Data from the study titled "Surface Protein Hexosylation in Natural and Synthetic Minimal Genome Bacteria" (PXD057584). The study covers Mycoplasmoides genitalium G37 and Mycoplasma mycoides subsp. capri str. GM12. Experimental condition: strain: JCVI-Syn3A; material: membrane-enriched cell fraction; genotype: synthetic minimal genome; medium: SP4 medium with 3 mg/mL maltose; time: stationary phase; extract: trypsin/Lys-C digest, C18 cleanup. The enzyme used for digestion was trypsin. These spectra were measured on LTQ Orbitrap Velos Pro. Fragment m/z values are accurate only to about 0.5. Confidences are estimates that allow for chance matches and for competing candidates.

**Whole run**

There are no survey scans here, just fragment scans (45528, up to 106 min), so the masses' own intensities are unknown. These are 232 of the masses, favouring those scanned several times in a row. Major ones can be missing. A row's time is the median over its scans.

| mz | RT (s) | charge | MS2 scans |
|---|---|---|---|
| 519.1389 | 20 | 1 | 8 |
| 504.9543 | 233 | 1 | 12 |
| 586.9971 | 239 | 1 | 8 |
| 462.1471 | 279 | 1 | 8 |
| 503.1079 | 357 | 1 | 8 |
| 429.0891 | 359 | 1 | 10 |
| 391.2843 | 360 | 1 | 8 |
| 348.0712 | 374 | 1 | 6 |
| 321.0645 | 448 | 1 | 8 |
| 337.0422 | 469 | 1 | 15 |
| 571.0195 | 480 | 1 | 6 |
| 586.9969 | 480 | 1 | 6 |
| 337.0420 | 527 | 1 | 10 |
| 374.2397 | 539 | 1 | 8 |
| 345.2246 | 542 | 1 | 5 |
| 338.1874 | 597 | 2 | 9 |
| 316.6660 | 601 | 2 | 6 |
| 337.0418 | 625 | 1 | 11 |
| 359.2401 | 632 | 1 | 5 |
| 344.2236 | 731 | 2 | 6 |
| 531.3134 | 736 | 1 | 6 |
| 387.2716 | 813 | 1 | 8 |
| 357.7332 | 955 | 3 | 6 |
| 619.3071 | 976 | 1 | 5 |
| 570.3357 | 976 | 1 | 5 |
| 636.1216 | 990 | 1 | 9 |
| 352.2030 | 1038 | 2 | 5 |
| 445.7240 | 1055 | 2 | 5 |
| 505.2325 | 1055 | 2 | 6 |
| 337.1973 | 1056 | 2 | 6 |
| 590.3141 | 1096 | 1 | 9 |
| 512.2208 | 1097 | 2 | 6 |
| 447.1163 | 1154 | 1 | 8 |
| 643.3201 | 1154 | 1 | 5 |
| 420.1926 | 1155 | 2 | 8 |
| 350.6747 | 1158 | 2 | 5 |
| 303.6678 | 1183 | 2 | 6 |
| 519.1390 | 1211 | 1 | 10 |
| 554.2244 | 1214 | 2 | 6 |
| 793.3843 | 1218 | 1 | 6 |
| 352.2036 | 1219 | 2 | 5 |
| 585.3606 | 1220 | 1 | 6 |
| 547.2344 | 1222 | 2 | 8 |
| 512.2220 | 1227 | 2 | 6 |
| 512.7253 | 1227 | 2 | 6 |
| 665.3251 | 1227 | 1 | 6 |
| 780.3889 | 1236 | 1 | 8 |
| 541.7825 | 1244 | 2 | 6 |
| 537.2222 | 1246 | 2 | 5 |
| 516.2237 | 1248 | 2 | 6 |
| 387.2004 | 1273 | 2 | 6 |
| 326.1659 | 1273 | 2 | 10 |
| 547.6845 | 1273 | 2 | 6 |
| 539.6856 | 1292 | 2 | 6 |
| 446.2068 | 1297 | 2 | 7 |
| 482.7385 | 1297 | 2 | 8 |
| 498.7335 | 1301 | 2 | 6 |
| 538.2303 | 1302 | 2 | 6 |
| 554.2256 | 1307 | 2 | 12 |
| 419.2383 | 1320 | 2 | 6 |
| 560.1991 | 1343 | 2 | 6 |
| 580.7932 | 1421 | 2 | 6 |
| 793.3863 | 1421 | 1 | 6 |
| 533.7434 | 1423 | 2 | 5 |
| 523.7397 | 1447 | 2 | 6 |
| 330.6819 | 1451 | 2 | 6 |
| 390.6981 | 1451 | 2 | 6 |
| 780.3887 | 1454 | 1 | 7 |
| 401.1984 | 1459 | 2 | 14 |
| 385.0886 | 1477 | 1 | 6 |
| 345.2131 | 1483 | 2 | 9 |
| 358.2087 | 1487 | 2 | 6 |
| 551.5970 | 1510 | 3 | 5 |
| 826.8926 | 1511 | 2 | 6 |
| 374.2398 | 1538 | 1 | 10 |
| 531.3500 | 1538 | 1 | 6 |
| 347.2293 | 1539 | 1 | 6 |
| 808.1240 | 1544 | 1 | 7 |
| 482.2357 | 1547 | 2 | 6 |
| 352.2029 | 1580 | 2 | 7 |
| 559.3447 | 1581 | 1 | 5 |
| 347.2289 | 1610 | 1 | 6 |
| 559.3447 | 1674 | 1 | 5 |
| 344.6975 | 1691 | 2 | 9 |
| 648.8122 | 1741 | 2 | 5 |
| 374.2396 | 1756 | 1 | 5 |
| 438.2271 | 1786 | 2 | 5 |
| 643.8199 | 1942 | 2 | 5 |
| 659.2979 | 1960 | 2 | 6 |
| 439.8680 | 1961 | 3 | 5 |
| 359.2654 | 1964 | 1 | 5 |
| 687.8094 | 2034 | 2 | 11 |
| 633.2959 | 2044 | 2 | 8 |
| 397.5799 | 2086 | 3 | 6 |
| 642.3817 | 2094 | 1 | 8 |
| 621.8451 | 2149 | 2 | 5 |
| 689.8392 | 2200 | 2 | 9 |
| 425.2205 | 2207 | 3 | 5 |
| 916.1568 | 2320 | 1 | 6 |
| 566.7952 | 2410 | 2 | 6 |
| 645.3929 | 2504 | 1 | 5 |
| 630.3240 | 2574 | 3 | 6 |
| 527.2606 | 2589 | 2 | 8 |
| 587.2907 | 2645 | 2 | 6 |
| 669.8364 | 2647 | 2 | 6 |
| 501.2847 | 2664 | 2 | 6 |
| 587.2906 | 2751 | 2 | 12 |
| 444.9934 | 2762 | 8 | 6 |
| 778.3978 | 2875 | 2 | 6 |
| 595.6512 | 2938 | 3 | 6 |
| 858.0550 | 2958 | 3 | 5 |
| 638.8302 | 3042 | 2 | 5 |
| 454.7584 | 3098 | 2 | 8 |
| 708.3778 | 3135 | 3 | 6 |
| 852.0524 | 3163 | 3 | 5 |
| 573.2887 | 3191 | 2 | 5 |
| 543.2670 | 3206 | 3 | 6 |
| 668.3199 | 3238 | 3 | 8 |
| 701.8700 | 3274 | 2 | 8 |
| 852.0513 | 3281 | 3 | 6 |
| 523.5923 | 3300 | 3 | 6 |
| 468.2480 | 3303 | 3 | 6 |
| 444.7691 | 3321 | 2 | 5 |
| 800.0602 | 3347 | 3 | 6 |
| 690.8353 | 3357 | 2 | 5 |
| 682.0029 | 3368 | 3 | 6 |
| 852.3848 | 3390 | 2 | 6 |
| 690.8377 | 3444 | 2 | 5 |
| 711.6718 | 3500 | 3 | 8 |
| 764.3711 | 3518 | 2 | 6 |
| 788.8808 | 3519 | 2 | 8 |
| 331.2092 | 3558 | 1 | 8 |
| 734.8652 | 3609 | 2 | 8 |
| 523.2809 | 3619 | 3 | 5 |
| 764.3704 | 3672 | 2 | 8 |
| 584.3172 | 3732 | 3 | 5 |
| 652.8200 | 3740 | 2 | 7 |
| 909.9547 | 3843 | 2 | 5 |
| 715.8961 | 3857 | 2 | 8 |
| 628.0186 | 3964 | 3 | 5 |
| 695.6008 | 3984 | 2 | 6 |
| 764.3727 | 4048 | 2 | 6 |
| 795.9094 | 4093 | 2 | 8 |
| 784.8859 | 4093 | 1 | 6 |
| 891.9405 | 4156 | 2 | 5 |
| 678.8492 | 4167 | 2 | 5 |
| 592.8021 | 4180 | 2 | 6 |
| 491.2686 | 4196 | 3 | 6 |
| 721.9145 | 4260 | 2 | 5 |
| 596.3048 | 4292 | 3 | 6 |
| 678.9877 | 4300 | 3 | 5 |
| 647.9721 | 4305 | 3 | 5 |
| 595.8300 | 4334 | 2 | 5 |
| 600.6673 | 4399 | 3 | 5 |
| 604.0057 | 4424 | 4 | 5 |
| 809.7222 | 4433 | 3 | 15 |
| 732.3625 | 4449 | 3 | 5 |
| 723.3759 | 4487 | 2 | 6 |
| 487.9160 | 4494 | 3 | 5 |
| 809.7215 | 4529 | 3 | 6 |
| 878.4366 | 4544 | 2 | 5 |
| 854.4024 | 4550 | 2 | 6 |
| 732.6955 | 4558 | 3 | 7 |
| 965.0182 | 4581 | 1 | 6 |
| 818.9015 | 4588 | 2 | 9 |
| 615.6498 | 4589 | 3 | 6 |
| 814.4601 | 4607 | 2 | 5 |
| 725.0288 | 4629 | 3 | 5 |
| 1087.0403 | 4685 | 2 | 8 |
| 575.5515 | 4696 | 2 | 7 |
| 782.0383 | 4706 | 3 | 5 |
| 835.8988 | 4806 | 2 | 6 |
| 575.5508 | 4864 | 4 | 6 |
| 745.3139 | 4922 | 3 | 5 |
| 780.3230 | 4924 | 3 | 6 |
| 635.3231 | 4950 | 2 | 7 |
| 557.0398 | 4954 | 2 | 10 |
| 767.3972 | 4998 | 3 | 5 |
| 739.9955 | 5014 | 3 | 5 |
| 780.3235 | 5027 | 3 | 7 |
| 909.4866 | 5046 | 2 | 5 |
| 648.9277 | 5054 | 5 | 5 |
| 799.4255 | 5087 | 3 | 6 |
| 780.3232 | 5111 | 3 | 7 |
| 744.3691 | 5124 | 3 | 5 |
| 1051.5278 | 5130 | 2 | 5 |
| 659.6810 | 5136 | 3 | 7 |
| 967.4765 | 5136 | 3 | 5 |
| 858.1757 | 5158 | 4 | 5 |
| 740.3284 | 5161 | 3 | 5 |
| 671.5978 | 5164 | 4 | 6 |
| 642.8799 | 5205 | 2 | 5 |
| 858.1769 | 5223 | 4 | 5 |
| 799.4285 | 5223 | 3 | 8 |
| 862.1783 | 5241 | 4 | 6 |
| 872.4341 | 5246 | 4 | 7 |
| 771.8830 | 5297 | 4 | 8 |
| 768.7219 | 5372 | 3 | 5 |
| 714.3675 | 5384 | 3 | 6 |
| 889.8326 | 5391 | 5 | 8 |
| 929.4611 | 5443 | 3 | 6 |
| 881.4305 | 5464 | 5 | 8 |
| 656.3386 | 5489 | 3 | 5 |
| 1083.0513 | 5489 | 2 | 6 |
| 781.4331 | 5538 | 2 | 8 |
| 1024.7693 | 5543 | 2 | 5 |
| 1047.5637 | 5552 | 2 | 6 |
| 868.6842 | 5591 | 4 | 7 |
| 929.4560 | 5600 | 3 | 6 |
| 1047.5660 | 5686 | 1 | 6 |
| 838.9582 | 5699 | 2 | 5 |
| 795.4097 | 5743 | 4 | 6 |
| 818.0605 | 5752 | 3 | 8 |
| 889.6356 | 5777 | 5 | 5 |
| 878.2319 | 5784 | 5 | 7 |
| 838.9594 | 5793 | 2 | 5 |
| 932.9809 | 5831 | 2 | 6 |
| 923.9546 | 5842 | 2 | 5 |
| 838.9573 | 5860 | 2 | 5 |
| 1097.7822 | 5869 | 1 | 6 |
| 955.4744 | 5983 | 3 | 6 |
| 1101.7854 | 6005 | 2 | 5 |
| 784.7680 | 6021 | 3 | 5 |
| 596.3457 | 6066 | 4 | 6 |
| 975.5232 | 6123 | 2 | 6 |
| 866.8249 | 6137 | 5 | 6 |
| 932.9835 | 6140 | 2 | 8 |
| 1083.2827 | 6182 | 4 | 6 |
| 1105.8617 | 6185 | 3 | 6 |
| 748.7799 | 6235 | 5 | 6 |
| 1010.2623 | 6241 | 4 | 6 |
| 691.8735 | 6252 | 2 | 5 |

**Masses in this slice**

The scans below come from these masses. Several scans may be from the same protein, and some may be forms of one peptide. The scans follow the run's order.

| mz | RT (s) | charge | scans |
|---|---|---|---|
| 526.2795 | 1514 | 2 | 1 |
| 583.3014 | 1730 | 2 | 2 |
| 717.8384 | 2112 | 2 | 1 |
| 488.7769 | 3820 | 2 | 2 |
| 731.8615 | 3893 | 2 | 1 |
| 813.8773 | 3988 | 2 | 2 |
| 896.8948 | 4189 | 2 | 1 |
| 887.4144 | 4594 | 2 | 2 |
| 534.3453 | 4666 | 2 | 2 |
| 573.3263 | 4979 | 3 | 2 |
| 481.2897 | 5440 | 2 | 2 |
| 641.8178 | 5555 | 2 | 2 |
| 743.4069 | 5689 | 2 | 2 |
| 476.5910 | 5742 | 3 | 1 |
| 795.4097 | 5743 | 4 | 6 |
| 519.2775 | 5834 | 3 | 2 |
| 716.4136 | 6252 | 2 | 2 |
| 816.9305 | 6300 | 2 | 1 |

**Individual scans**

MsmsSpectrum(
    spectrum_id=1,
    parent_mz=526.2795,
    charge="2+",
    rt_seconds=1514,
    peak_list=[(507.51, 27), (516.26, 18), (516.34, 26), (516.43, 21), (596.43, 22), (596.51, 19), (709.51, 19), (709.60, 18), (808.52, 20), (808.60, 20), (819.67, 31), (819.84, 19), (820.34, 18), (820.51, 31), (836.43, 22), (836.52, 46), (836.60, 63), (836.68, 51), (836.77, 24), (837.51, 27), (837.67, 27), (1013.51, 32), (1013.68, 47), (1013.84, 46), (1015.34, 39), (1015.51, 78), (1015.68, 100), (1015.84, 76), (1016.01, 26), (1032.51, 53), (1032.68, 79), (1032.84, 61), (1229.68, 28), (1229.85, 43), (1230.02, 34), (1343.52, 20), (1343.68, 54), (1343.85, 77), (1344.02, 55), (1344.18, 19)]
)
Call: VDQINTHPK [75%]
Protein: Isoleucine--tRNA ligase (ileS, Q6MT28, Mycoplasma mycoides), if the peptide is right
Explained peaks:
  596.43 y5
  709.51 y6
  808.60 b7
  820.34 y7-17

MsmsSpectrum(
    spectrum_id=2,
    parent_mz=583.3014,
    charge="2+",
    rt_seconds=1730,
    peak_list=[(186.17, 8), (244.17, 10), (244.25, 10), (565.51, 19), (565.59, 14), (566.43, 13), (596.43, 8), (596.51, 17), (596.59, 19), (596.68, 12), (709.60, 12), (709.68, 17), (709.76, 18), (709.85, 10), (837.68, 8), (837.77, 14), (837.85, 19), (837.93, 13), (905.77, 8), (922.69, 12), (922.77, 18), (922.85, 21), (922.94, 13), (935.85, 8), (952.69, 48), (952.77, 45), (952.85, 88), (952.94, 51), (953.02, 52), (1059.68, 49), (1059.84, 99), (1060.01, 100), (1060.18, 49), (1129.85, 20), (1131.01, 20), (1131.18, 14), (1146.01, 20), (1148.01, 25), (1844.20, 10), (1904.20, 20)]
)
Call: NVDQINTHPK [90%]
Protein: Isoleucine--tRNA ligase (ileS, Q6MT28, Mycoplasma mycoides)
Explained peaks:
  244.17 y2
  596.59 y5
  709.76 y6
  837.85 y7
  905.77 b8-17
  922.85 b8
  935.85 y8-17
  952.85 y8

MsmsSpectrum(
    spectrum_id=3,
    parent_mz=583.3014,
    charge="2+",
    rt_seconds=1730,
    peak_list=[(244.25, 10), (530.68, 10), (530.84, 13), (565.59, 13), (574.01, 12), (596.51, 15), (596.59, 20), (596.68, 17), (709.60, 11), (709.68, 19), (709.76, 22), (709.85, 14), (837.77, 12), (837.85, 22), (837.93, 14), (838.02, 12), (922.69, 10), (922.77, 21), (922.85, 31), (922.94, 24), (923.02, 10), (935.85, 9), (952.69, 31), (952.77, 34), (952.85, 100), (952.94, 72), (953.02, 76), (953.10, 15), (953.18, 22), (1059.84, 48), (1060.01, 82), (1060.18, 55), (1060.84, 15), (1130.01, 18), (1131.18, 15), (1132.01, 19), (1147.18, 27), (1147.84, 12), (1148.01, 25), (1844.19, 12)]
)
Same precursor as scan 2 and at about the same time. Recurring here: that scan's b8, y2, y5, y6, y7 and y8.
Call: NVDQINTHPK [90%]
Protein: Isoleucine--tRNA ligase (ileS, Q6MT28, Mycoplasma mycoides)
Explained peaks:
  244.25 y2
  596.59 y5
  709.76 y6
  837.85 y7
  922.85 b8
  935.85 y8-17
  952.85 y8

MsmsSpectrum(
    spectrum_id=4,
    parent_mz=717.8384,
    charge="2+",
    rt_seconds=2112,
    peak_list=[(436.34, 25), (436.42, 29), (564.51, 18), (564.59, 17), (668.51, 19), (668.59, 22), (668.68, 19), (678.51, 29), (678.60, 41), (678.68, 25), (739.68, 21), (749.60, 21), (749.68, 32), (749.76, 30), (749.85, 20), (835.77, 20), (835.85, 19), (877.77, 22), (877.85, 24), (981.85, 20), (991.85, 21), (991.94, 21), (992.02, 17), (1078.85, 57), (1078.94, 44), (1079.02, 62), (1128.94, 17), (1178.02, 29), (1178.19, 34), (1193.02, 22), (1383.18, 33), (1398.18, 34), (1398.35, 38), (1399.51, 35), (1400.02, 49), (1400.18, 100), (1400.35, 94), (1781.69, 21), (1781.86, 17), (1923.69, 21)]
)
Call: EQVSNQANQFNR [99%]
Protein: Isoleucine--tRNA ligase (ileS, Q6MT28, Mycoplasma mycoides)
Explained peaks:
  436.42 y3
  564.51 y4
  668.59 b6-18
  678.60 y5
  739.68 b7-18
  749.68 y6
  877.85 y7
  981.85 b9-18
  991.94 y8
  1078.85 y9
  1128.94 b10-18
  1178.02 y10

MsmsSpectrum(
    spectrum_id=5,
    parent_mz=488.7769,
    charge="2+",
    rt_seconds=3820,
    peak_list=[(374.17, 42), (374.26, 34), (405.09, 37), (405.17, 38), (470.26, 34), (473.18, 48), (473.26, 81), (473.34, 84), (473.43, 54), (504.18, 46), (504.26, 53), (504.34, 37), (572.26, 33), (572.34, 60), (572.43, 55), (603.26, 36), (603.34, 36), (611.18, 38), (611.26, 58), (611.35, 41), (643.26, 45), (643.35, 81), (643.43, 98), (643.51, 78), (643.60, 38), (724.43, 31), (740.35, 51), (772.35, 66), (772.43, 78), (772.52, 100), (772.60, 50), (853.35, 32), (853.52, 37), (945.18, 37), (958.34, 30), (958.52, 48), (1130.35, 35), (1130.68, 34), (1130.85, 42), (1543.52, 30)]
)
Call: GFEAVVNIK [99%]
Protein: Isoleucine--tRNA ligase (ileS, Q6MT28, Mycoplasma mycoides)
Explained peaks:
  374.17 y3
  405.17 b4
  473.34 y4
  504.26 b5
  572.34 y5
  603.26 b6
  643.43 y6
  772.52 y7

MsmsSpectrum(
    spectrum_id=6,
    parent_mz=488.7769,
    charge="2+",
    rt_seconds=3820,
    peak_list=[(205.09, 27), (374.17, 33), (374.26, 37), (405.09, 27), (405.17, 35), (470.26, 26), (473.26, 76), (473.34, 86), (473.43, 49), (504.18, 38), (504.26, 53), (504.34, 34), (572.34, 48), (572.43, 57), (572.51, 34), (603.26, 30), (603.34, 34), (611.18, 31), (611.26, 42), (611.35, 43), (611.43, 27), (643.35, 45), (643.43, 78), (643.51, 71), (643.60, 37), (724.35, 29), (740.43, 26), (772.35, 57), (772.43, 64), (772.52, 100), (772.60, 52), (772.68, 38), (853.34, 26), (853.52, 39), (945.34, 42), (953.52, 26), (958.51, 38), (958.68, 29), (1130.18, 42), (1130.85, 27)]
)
The same precursor as scan 5 and at about the same time. Recurring here: that scan's b4, b5, b6, y3, y4, y5, y6 and y7.
Call: GFEAVVNIK [99%]
Protein: Isoleucine--tRNA ligase (ileS, Q6MT28, Mycoplasma mycoides)
Explained peaks:
  205.09 b2
  374.26 y3
  405.17 b4
  473.34 y4
  504.26 b5
  572.43 y5
  603.34 b6
  643.43 y6
  772.52 y7

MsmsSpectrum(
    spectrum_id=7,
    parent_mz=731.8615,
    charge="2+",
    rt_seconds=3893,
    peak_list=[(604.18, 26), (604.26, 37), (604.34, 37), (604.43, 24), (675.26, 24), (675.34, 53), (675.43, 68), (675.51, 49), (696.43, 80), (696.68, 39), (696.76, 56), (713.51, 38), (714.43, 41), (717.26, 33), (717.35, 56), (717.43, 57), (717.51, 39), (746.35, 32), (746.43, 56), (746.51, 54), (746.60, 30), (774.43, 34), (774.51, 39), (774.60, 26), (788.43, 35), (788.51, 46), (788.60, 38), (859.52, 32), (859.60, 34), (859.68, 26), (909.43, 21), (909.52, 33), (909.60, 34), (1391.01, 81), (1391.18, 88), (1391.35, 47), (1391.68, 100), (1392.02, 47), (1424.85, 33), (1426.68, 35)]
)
Call: (pyro)-QTDYLLAGNNVGSK [60%]
Protein: DNA ligase (ligA, Q6MSK8, Mycoplasma mycoides), if the peptide is right
Explained peaks:
  604.26 b5
  675.43 y7
  717.43 b6
  746.43 y8
  788.51 b7
  859.60 y9

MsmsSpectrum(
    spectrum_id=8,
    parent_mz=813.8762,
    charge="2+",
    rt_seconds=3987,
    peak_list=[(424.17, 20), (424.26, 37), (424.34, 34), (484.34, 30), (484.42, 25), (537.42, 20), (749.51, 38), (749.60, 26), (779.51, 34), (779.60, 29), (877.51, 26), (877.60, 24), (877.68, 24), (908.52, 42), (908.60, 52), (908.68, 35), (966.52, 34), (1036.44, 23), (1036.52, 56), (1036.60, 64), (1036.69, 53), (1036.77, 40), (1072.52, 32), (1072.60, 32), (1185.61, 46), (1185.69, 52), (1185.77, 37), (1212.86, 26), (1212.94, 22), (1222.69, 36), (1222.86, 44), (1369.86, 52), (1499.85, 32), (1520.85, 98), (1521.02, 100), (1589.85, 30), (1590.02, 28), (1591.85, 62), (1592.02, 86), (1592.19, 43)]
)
Call: EQFWQENQIYNK [90%]
Protein: Isoleucine--tRNA ligase (ileS, Q6MT28, Mycoplasma mycoides)
Explained peaks:
  424.26 y3
  537.42 y4
  749.51 y11^2+
  779.51 y6
  908.60 y7
  1036.60 y8
  1072.60 b8-18
  1185.69 b9-18
  1222.86 y9
  1369.86 y10

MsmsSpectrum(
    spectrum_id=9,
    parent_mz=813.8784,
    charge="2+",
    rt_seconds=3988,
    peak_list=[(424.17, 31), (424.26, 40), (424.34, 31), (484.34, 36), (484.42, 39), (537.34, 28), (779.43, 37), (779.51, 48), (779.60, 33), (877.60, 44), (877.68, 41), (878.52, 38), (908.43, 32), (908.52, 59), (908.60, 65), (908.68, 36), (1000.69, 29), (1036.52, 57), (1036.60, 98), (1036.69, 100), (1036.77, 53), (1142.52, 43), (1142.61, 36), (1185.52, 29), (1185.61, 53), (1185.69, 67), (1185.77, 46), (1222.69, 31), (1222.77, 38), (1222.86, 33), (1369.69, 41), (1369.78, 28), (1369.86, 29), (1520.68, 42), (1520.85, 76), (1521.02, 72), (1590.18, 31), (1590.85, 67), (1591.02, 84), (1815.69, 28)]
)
The same precursor as scan 8 and at about the same time. The peaks in common include scan 8's y3, y4, y6, y7, y8, y9 and y10.
Call: EQFWQENQIYNK [90%]
Protein: Isoleucine--tRNA ligase (ileS, Q6MT28, Mycoplasma mycoides)
Explained peaks:
  424.26 y3
  537.34 y4
  779.51 y6
  908.60 y7
  1036.69 y8
  1185.69 b9-18
  1222.77 y9
  1369.69 y10

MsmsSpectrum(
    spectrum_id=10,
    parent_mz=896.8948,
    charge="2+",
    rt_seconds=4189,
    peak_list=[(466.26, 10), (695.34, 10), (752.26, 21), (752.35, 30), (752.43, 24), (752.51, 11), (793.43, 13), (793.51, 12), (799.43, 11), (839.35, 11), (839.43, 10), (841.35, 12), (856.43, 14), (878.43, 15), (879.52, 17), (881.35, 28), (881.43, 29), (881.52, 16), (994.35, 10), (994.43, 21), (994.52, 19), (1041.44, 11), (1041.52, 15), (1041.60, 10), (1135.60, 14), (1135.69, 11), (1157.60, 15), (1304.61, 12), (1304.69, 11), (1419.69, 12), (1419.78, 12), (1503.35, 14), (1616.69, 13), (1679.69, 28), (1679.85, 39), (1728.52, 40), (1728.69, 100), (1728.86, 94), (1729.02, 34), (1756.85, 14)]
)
Call: LPYDM(ox)YLEGNDQYR [99%]
Protein: Isoleucine--tRNA ligase (ileS, Q6MT28, Mycoplasma mycoides)
Explained peaks:
  466.26 y3
  695.34 y5
  752.35 y6
  799.43 b6
  881.43 y7
  994.43 y8
  1041.52 b8
  1157.60 y9
  1304.61 y10
  1419.78 y11
  1679.85 y13

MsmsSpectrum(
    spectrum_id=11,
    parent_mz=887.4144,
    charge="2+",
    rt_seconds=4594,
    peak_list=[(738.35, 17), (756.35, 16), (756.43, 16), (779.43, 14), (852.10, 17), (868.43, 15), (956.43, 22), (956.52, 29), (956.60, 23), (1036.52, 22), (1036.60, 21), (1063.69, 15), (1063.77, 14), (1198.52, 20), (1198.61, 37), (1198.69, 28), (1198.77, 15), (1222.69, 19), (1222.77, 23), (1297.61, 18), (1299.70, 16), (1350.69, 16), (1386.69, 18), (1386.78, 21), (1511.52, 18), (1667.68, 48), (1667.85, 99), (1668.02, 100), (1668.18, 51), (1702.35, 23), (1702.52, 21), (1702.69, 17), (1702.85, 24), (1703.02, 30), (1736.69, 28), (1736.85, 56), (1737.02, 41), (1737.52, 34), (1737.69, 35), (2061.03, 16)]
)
Against scan 9, the neutral mass is about 147.07 Da heavier. The peaks in common include scan 9's y6, y8 and y9.
Call: FEQFWQENQIYNK [90%]
Protein: Isoleucine--tRNA ligase (ileS, Q6MT28, Mycoplasma mycoides)
Explained peaks:
  738.35 b5
  779.43 y6
  1036.52 y8
  1222.77 y9
  1350.69 b10

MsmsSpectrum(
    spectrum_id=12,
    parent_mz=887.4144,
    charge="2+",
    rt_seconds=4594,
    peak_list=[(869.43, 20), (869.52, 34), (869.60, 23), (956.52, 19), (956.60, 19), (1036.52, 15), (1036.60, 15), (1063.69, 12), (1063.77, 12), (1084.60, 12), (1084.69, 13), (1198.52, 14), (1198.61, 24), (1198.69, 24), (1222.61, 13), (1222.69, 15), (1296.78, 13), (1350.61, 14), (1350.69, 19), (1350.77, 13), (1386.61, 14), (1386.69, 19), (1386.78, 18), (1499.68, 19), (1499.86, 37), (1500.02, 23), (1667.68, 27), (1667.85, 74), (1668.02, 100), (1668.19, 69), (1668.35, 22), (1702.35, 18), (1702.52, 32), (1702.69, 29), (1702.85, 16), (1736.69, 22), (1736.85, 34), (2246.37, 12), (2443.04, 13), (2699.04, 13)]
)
Same precursor as scan 11 and at about the same time. Shared peaks include scan 11's b10, y8 and y9.
Call: FEQFWQENQIYNK [90%]
Protein: Isoleucine--tRNA ligase (ileS, Q6MT28, Mycoplasma mycoides)
Explained peaks:
  1036.60 y8
  1222.69 y9
  1350.69 b10

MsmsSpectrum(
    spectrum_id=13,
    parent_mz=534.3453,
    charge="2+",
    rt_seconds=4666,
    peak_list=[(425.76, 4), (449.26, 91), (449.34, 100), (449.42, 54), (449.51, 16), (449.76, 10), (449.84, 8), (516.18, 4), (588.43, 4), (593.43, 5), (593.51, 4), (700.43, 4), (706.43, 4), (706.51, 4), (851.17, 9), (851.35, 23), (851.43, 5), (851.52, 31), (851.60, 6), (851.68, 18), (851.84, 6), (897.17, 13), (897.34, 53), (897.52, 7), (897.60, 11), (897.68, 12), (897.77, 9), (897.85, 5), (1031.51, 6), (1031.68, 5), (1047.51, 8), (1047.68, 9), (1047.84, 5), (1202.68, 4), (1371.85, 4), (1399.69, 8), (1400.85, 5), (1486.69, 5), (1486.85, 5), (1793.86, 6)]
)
Call: GIPVLIITNK [40%]
Protein: HPr kinase/phosphorylase (hprK, P61325, Mycoplasma mycoides), if the peptide is right
Explained peaks:
  449.34 y8^2+
  588.43 y5
  593.43 b6
  706.51 b7
  897.34 y8

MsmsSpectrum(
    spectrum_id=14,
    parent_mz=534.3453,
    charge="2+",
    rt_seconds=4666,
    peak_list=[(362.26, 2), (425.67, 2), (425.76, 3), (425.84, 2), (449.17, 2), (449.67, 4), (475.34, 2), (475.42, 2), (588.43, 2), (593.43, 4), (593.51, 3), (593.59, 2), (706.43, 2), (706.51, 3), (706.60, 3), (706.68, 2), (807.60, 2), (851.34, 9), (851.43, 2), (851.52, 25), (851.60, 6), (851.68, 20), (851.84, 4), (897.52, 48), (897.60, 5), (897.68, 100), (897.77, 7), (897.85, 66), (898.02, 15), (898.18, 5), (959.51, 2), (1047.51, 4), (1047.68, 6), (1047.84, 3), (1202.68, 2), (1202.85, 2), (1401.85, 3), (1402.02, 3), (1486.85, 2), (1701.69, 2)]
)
Call: GIPVLIITNK [70%]
Protein: HPr kinase/phosphorylase (hprK, P61325, Mycoplasma mycoides), if the peptide is right
Explained peaks:
  362.26 y3
  449.67 y8^2+
  475.34 y4
  588.43 y5
  593.43 b6
  706.60 b7
  807.60 b8
  897.68 y8

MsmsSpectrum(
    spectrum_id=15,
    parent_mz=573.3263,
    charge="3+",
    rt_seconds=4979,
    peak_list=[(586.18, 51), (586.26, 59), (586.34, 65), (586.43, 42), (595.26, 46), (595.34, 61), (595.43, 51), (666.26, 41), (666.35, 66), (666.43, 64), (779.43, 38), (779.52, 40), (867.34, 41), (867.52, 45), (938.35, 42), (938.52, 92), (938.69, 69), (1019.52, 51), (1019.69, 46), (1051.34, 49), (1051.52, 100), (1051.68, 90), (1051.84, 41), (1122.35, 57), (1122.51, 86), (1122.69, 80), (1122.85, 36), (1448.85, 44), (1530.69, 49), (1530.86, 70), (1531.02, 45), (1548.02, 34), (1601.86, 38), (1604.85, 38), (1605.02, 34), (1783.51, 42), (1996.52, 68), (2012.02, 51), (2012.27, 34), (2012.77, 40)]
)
Call: LGVEIEHIQIPVSAGR [30%]
Protein: HPr kinase/phosphorylase (hprK, P61325, Mycoplasma mycoides), if the peptide is right
Explained peaks:
  586.34 y6
  1019.52 b9
  1448.85 y13
  1548.02 y14
  1604.85 y15

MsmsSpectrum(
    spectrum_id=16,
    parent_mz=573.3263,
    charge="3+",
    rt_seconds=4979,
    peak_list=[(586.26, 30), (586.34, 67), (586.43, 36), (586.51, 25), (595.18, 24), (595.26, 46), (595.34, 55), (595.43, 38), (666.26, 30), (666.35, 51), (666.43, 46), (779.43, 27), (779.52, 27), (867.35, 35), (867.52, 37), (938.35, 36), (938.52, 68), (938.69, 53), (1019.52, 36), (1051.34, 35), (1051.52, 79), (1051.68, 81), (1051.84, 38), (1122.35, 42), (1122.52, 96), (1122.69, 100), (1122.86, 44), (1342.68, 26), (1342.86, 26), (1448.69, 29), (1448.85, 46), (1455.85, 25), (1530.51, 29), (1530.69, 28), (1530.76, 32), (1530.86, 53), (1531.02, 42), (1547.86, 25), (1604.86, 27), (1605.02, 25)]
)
Call: LGVEIEHIQIPVSAGR [30%]
Protein: HPr kinase/phosphorylase (hprK, P61325, Mycoplasma mycoides), if the peptide is right
Explained peaks:
  586.34 y6
  595.18 y11-18^2+ or y11-17^2+
  1019.52 b9
  1448.85 y13
  1547.86 y14
  1604.86 y15

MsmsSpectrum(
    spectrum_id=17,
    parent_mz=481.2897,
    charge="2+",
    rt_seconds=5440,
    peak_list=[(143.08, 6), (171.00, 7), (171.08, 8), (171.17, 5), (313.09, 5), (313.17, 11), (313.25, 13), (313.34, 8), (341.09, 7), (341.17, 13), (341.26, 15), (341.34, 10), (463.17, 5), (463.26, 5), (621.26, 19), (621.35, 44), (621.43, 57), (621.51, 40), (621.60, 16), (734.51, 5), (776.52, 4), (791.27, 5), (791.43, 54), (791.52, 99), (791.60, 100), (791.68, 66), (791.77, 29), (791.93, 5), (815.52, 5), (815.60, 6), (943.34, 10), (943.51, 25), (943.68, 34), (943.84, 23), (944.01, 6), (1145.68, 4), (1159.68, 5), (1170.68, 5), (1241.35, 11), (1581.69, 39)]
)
Call: GIGIFDIVK [90%]
Protein: HPr kinase/phosphorylase (hprK, P61325, Mycoplasma mycoides)
Explained peaks:
  143.08 a2
  171.08 b2
  313.25 a4
  341.17 b4
  621.43 y5
  734.51 y6
  791.60 y7
  815.60 b8

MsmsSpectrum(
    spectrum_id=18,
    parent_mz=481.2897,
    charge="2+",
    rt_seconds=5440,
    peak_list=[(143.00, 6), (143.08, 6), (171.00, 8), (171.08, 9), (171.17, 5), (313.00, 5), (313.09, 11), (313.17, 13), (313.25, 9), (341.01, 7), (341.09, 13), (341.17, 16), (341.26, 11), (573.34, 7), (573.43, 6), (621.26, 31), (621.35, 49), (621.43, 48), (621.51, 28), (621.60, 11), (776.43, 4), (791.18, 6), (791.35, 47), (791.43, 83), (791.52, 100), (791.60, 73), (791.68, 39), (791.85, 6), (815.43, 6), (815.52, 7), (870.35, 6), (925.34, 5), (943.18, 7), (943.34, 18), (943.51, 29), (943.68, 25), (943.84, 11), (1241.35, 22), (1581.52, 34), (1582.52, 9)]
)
The same precursor as scan 17 and at about the same time. Recurring here: scan 17's b2, b4, b8, y5 and y7.
Call: GIGIFDIVK [90%]
Protein: HPr kinase/phosphorylase (hprK, P61325, Mycoplasma mycoides)
Explained peaks:
  143.08 a2
  171.08 b2
  313.17 a4
  341.17 b4
  621.35 y5
  791.52 y7
  815.52 b8

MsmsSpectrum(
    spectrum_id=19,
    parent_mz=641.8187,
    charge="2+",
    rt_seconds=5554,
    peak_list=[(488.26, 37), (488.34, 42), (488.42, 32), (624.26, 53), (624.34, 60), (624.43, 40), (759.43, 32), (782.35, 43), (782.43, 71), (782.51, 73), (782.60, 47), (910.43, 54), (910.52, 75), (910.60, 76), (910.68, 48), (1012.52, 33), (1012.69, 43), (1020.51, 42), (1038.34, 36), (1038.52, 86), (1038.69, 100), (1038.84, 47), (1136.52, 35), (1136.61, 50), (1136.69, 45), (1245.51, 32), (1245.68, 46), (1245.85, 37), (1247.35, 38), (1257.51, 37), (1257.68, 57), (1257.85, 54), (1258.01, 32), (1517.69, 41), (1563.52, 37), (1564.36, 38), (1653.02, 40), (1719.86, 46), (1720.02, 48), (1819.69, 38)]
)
Call: DEQQFFDLLK [99%]
Protein: DNA ligase (ligA, Q6MSK8, Mycoplasma mycoides)
Explained peaks:
  488.34 y4
  782.51 y6
  910.60 y7
  1038.69 y8
  1136.61 b9

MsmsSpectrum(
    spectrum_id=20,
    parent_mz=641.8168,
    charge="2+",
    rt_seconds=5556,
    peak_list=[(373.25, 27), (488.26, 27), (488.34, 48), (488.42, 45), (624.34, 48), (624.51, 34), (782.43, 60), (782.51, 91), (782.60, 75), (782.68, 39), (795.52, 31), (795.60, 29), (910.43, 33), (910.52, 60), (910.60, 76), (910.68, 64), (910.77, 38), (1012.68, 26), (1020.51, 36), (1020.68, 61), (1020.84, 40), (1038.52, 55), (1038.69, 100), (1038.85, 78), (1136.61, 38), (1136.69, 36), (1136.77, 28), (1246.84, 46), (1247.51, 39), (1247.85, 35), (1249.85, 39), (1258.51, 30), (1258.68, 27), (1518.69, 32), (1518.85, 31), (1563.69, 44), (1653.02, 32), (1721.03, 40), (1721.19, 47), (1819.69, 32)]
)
Same precursor as scan 19 and at about the same time. Recurring here: that scan's b9, y4, y6, y7 and y8.
Call: DEQQFFDLLK [99%]
Protein: DNA ligase (ligA, Q6MSK8, Mycoplasma mycoides)
Explained peaks:
  373.25 b3
  488.34 y4
  782.51 y6
  795.52 b6
  910.60 y7
  1038.69 y8
  1136.61 b9

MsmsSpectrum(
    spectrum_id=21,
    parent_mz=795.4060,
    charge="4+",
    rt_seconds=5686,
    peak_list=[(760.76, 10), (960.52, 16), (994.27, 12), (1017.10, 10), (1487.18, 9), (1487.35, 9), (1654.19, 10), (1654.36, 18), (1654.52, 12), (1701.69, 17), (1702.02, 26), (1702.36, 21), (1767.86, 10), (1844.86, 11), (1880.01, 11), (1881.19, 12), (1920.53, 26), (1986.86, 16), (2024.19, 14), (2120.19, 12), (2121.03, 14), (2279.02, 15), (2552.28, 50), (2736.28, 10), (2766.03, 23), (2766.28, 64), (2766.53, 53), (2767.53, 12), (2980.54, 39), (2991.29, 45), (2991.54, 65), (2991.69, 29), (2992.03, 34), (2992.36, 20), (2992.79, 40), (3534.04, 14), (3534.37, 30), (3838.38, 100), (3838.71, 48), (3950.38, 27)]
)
Call: VVLGHHVTSESGSGLVHIASGFGEDDFLIAK [60%]
Protein: Isoleucine--tRNA ligase (ileS, Q6MT28, Mycoplasma mycoides), if the peptide is right
Explained peaks:
  994.27 y29^3+
  1017.10 y20^2+
  2120.19 y21
  2121.03 y21 isotope
  2980.54 y29

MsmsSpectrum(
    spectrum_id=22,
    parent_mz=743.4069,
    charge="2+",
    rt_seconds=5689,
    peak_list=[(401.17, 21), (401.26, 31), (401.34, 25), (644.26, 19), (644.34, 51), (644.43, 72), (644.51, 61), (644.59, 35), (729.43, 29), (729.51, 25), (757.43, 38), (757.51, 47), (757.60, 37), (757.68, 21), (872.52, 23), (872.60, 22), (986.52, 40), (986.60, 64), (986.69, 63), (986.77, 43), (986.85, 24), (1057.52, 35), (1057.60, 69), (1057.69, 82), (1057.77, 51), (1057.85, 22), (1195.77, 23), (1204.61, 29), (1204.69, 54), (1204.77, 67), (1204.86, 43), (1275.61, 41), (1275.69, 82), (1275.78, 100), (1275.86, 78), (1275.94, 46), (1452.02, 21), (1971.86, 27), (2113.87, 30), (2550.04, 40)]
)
Call: PIAFANDLGADILR [99%]
Protein: Isoleucine--tRNA ligase (ileS, Q6MT28, Mycoplasma mycoides)
Explained peaks:
  401.26 y3
  644.43 y6
  729.43 b7
  757.51 y7
  872.52 y8
  986.60 y9
  1057.69 y10
  1204.77 y11
  1275.78 y12

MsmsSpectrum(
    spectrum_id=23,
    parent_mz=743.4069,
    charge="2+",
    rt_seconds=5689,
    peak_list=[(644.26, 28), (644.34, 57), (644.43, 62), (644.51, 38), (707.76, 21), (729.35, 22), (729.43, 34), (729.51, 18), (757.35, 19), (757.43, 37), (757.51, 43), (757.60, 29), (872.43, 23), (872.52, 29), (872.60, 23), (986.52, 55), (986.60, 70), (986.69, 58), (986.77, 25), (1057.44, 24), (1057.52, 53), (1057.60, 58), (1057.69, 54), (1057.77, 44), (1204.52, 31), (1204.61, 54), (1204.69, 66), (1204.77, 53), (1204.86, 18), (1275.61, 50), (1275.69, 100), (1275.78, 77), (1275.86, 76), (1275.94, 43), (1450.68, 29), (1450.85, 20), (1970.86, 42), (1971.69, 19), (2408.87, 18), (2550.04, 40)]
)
Same precursor as scan 22 and at about the same time. Shared peaks include that scan's b7, y6, y7, y8, y9, y10, y11 and y12.
Call: PIAFANDLGADILR [99%]
Protein: Isoleucine--tRNA ligase (ileS, Q6MT28, Mycoplasma mycoides)
Explained peaks:
  644.43 y6
  729.43 b7
  757.51 y7
  872.52 y8
  986.60 y9
  1057.60 y10
  1204.69 y11
  1275.69 y12

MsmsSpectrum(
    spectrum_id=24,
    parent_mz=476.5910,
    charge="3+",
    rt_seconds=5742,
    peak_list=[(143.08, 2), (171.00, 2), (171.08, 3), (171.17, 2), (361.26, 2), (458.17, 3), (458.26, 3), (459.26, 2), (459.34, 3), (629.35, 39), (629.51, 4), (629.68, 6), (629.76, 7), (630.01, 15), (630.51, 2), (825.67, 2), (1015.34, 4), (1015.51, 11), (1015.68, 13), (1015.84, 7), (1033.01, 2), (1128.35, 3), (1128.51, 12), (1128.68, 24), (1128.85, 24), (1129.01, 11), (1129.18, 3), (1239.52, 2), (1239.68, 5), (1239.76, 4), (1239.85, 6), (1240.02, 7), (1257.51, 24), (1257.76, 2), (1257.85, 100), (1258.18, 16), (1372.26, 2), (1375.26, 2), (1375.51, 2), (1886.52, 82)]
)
Call: unassigned

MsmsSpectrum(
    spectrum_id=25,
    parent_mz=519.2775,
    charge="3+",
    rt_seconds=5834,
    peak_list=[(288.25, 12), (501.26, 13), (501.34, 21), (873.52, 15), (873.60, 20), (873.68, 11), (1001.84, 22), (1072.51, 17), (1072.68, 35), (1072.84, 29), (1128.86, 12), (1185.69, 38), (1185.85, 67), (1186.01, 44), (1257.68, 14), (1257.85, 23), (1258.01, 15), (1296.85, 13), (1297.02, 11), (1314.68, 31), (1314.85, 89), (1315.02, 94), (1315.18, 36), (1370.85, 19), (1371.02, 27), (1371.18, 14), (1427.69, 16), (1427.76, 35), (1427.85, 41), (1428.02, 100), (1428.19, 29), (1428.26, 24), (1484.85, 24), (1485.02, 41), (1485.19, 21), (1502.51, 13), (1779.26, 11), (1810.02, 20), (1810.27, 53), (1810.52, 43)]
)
Call: AGLELAD(cam)YFKPFK [30%]; AGLELADYFK(cam)PFK [5%]
These differ only in where the modification sits.
Protein: HPr kinase/phosphorylase (hprK, P61325, Mycoplasma mycoides), if the peptide is right
Explained peaks (best match):
  501.34 y7^2+ or y4-18
  1001.84 y7
  1072.68 y8
  1185.85 y9
  1296.85 y10-18
  1315.02 y10
  1428.02 y11
  1485.02 y12

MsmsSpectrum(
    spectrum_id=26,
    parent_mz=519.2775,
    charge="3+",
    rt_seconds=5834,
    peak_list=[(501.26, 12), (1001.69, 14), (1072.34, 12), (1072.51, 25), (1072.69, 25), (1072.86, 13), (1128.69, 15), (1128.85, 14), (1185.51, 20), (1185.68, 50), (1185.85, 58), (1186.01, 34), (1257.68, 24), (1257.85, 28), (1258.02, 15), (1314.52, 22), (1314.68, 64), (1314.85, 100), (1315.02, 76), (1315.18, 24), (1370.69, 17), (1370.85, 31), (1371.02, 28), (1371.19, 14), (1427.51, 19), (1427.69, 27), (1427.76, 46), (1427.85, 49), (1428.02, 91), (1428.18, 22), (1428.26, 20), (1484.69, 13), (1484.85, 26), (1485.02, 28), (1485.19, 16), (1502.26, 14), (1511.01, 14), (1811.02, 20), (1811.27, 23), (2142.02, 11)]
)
Call: AGLELAD(cam)YFKPFK [30%]; AGLELADYFK(cam)PFK [20%]
These differ only in where the modification sits.
Protein: HPr kinase/phosphorylase (hprK, P61325, Mycoplasma mycoides), if the peptide is right
Explained peaks (best match):
  501.26 y7^2+ or y4-18
  1001.69 y7
  1072.69 y8
  1185.85 y9
  1314.85 y10
  1428.02 y11
  1485.02 y12

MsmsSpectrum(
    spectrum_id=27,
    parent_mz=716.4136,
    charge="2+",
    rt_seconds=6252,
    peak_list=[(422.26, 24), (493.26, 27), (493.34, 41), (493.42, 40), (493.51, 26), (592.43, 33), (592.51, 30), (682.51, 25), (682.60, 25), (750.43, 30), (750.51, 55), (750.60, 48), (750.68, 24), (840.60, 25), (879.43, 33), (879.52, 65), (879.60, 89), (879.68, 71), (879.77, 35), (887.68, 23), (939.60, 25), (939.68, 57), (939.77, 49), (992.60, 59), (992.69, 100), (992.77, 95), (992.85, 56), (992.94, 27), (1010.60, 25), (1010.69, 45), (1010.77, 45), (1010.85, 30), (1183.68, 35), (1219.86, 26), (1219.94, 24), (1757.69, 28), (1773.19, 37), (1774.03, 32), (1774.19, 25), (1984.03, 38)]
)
Call: LVNIIESAVAQFK [99%]
Protein: HPr kinase/phosphorylase (hprK, P61325, Mycoplasma mycoides)
Explained peaks:
  422.26 y3
  493.34 y4
  592.43 y5
  682.60 b6
  750.51 y7
  840.60 b8
  879.60 y8
  939.68 b9
  992.69 y9
  1010.69 b10
  1219.86 y11

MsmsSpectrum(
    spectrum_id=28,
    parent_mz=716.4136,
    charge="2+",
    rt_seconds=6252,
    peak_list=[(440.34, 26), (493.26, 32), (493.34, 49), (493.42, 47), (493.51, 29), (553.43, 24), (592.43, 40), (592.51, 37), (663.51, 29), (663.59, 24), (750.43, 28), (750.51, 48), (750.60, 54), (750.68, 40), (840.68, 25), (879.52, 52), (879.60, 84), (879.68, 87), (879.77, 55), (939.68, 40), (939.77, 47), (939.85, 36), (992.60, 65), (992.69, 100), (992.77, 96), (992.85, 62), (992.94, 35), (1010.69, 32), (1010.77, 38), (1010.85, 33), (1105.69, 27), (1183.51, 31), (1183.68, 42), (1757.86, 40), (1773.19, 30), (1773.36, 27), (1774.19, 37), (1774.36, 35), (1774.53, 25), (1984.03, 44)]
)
The same precursor as scan 27 and at about the same time. The peaks in common include that scan's b8, b9, b10, y4, y5, y7, y8 and y9.
Call: LVNIIESAVAQFK [99%]
Protein: HPr kinase/phosphorylase (hprK, P61325, Mycoplasma mycoides)
Explained peaks:
  440.34 b4
  493.34 y4
  553.43 b5
  592.43 y5
  663.51 y6
  750.60 y7
  840.68 b8
  879.68 y8
  939.77 b9
  992.69 y9
  1010.77 b10
  1105.69 y10

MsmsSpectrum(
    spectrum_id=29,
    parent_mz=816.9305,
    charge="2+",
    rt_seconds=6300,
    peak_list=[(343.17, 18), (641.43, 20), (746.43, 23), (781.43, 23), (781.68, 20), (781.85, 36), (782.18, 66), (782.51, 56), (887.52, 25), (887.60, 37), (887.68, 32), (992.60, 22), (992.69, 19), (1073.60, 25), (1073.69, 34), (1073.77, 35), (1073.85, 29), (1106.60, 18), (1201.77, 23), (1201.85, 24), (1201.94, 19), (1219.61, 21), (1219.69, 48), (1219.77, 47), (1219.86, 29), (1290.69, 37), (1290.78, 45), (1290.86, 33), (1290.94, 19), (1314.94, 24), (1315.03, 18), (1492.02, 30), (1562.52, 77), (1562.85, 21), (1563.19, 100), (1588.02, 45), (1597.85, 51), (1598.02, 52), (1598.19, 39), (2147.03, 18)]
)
Call: (cam)-C(cam)TLQWFVNLAPVK [40%]
Protein: Isoleucine--tRNA ligase (ileS, Q6MT28, Mycoplasma mycoides), if the peptide is right
Explained peaks:
  343.17 y3
  641.43 y6
  746.43 b5
  887.60 y8
  992.60 b7
  1073.77 y9
  1106.60 b8
  1201.85 y10
  1219.69 b9
  1290.78 b10
  1314.94 y11

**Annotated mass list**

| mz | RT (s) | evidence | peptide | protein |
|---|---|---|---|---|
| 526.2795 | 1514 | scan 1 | VDQINTHPK (uncertain) | ileS, if the peptide is right |
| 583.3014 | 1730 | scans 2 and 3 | NVDQINTHPK | ileS |
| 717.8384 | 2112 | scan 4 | EQVSNQANQFNR | ileS |
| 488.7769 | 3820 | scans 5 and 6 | GFEAVVNIK | ileS |
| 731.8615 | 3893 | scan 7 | (pyro)-QTDYLLAGNNVGSK (uncertain) | ligA, if the peptide is right |
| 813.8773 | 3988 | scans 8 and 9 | EQFWQENQIYNK | ileS |
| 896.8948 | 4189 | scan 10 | LPYDM(ox)YLEGNDQYR | ileS |
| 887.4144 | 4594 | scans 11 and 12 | FEQFWQENQIYNK | ileS |
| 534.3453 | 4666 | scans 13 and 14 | GIPVLIITNK (uncertain) | hprK, if the peptide is right |
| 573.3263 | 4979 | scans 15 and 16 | LGVEIEHIQIPVSAGR (only a guess) | hprK, if the peptide is right |
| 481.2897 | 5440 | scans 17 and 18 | GIGIFDIVK | hprK |
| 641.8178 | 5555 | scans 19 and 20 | DEQQFFDLLK | ligA |
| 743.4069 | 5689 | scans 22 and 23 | PIAFANDLGADILR | ileS |
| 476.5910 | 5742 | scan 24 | unlabelled | - |
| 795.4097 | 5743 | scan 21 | VVLGHHVTSESGSGLVHIASGFGEDDFLIAK (uncertain) | ileS, if the peptide is right |
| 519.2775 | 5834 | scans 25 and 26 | AGLELAD(cam)YFKPFK (only a guess) | hprK, if the peptide is right |
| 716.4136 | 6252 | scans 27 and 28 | LVNIIESAVAQFK | hprK |
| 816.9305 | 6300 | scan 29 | (cam)-C(cam)TLQWFVNLAPVK (only a guess) | ileS, if the peptide is right |

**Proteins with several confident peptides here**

- Scans 2, 3, 4, 5, 6, 8, 9, 10, 11, 12, 22 and 23: 7 peptides of Isoleucine--tRNA ligase (ileS, Q6MT28, Mycoplasma mycoides). These scans cover residues 29-41, 132-143, 431-440, 547-560, 606-619 and 824-832 of its 915 residues. Scans 1, 21 and 29 may belong here too.
- Scans 17, 18, 27 and 28: 2 peptides of HPr kinase/phosphorylase (hprK, P61325, Mycoplasma mycoides). These scans cover residues 207-215 and 275-287 of its 313 residues. Scans 13, 14, 15, 16, 25 and 26 may belong here too.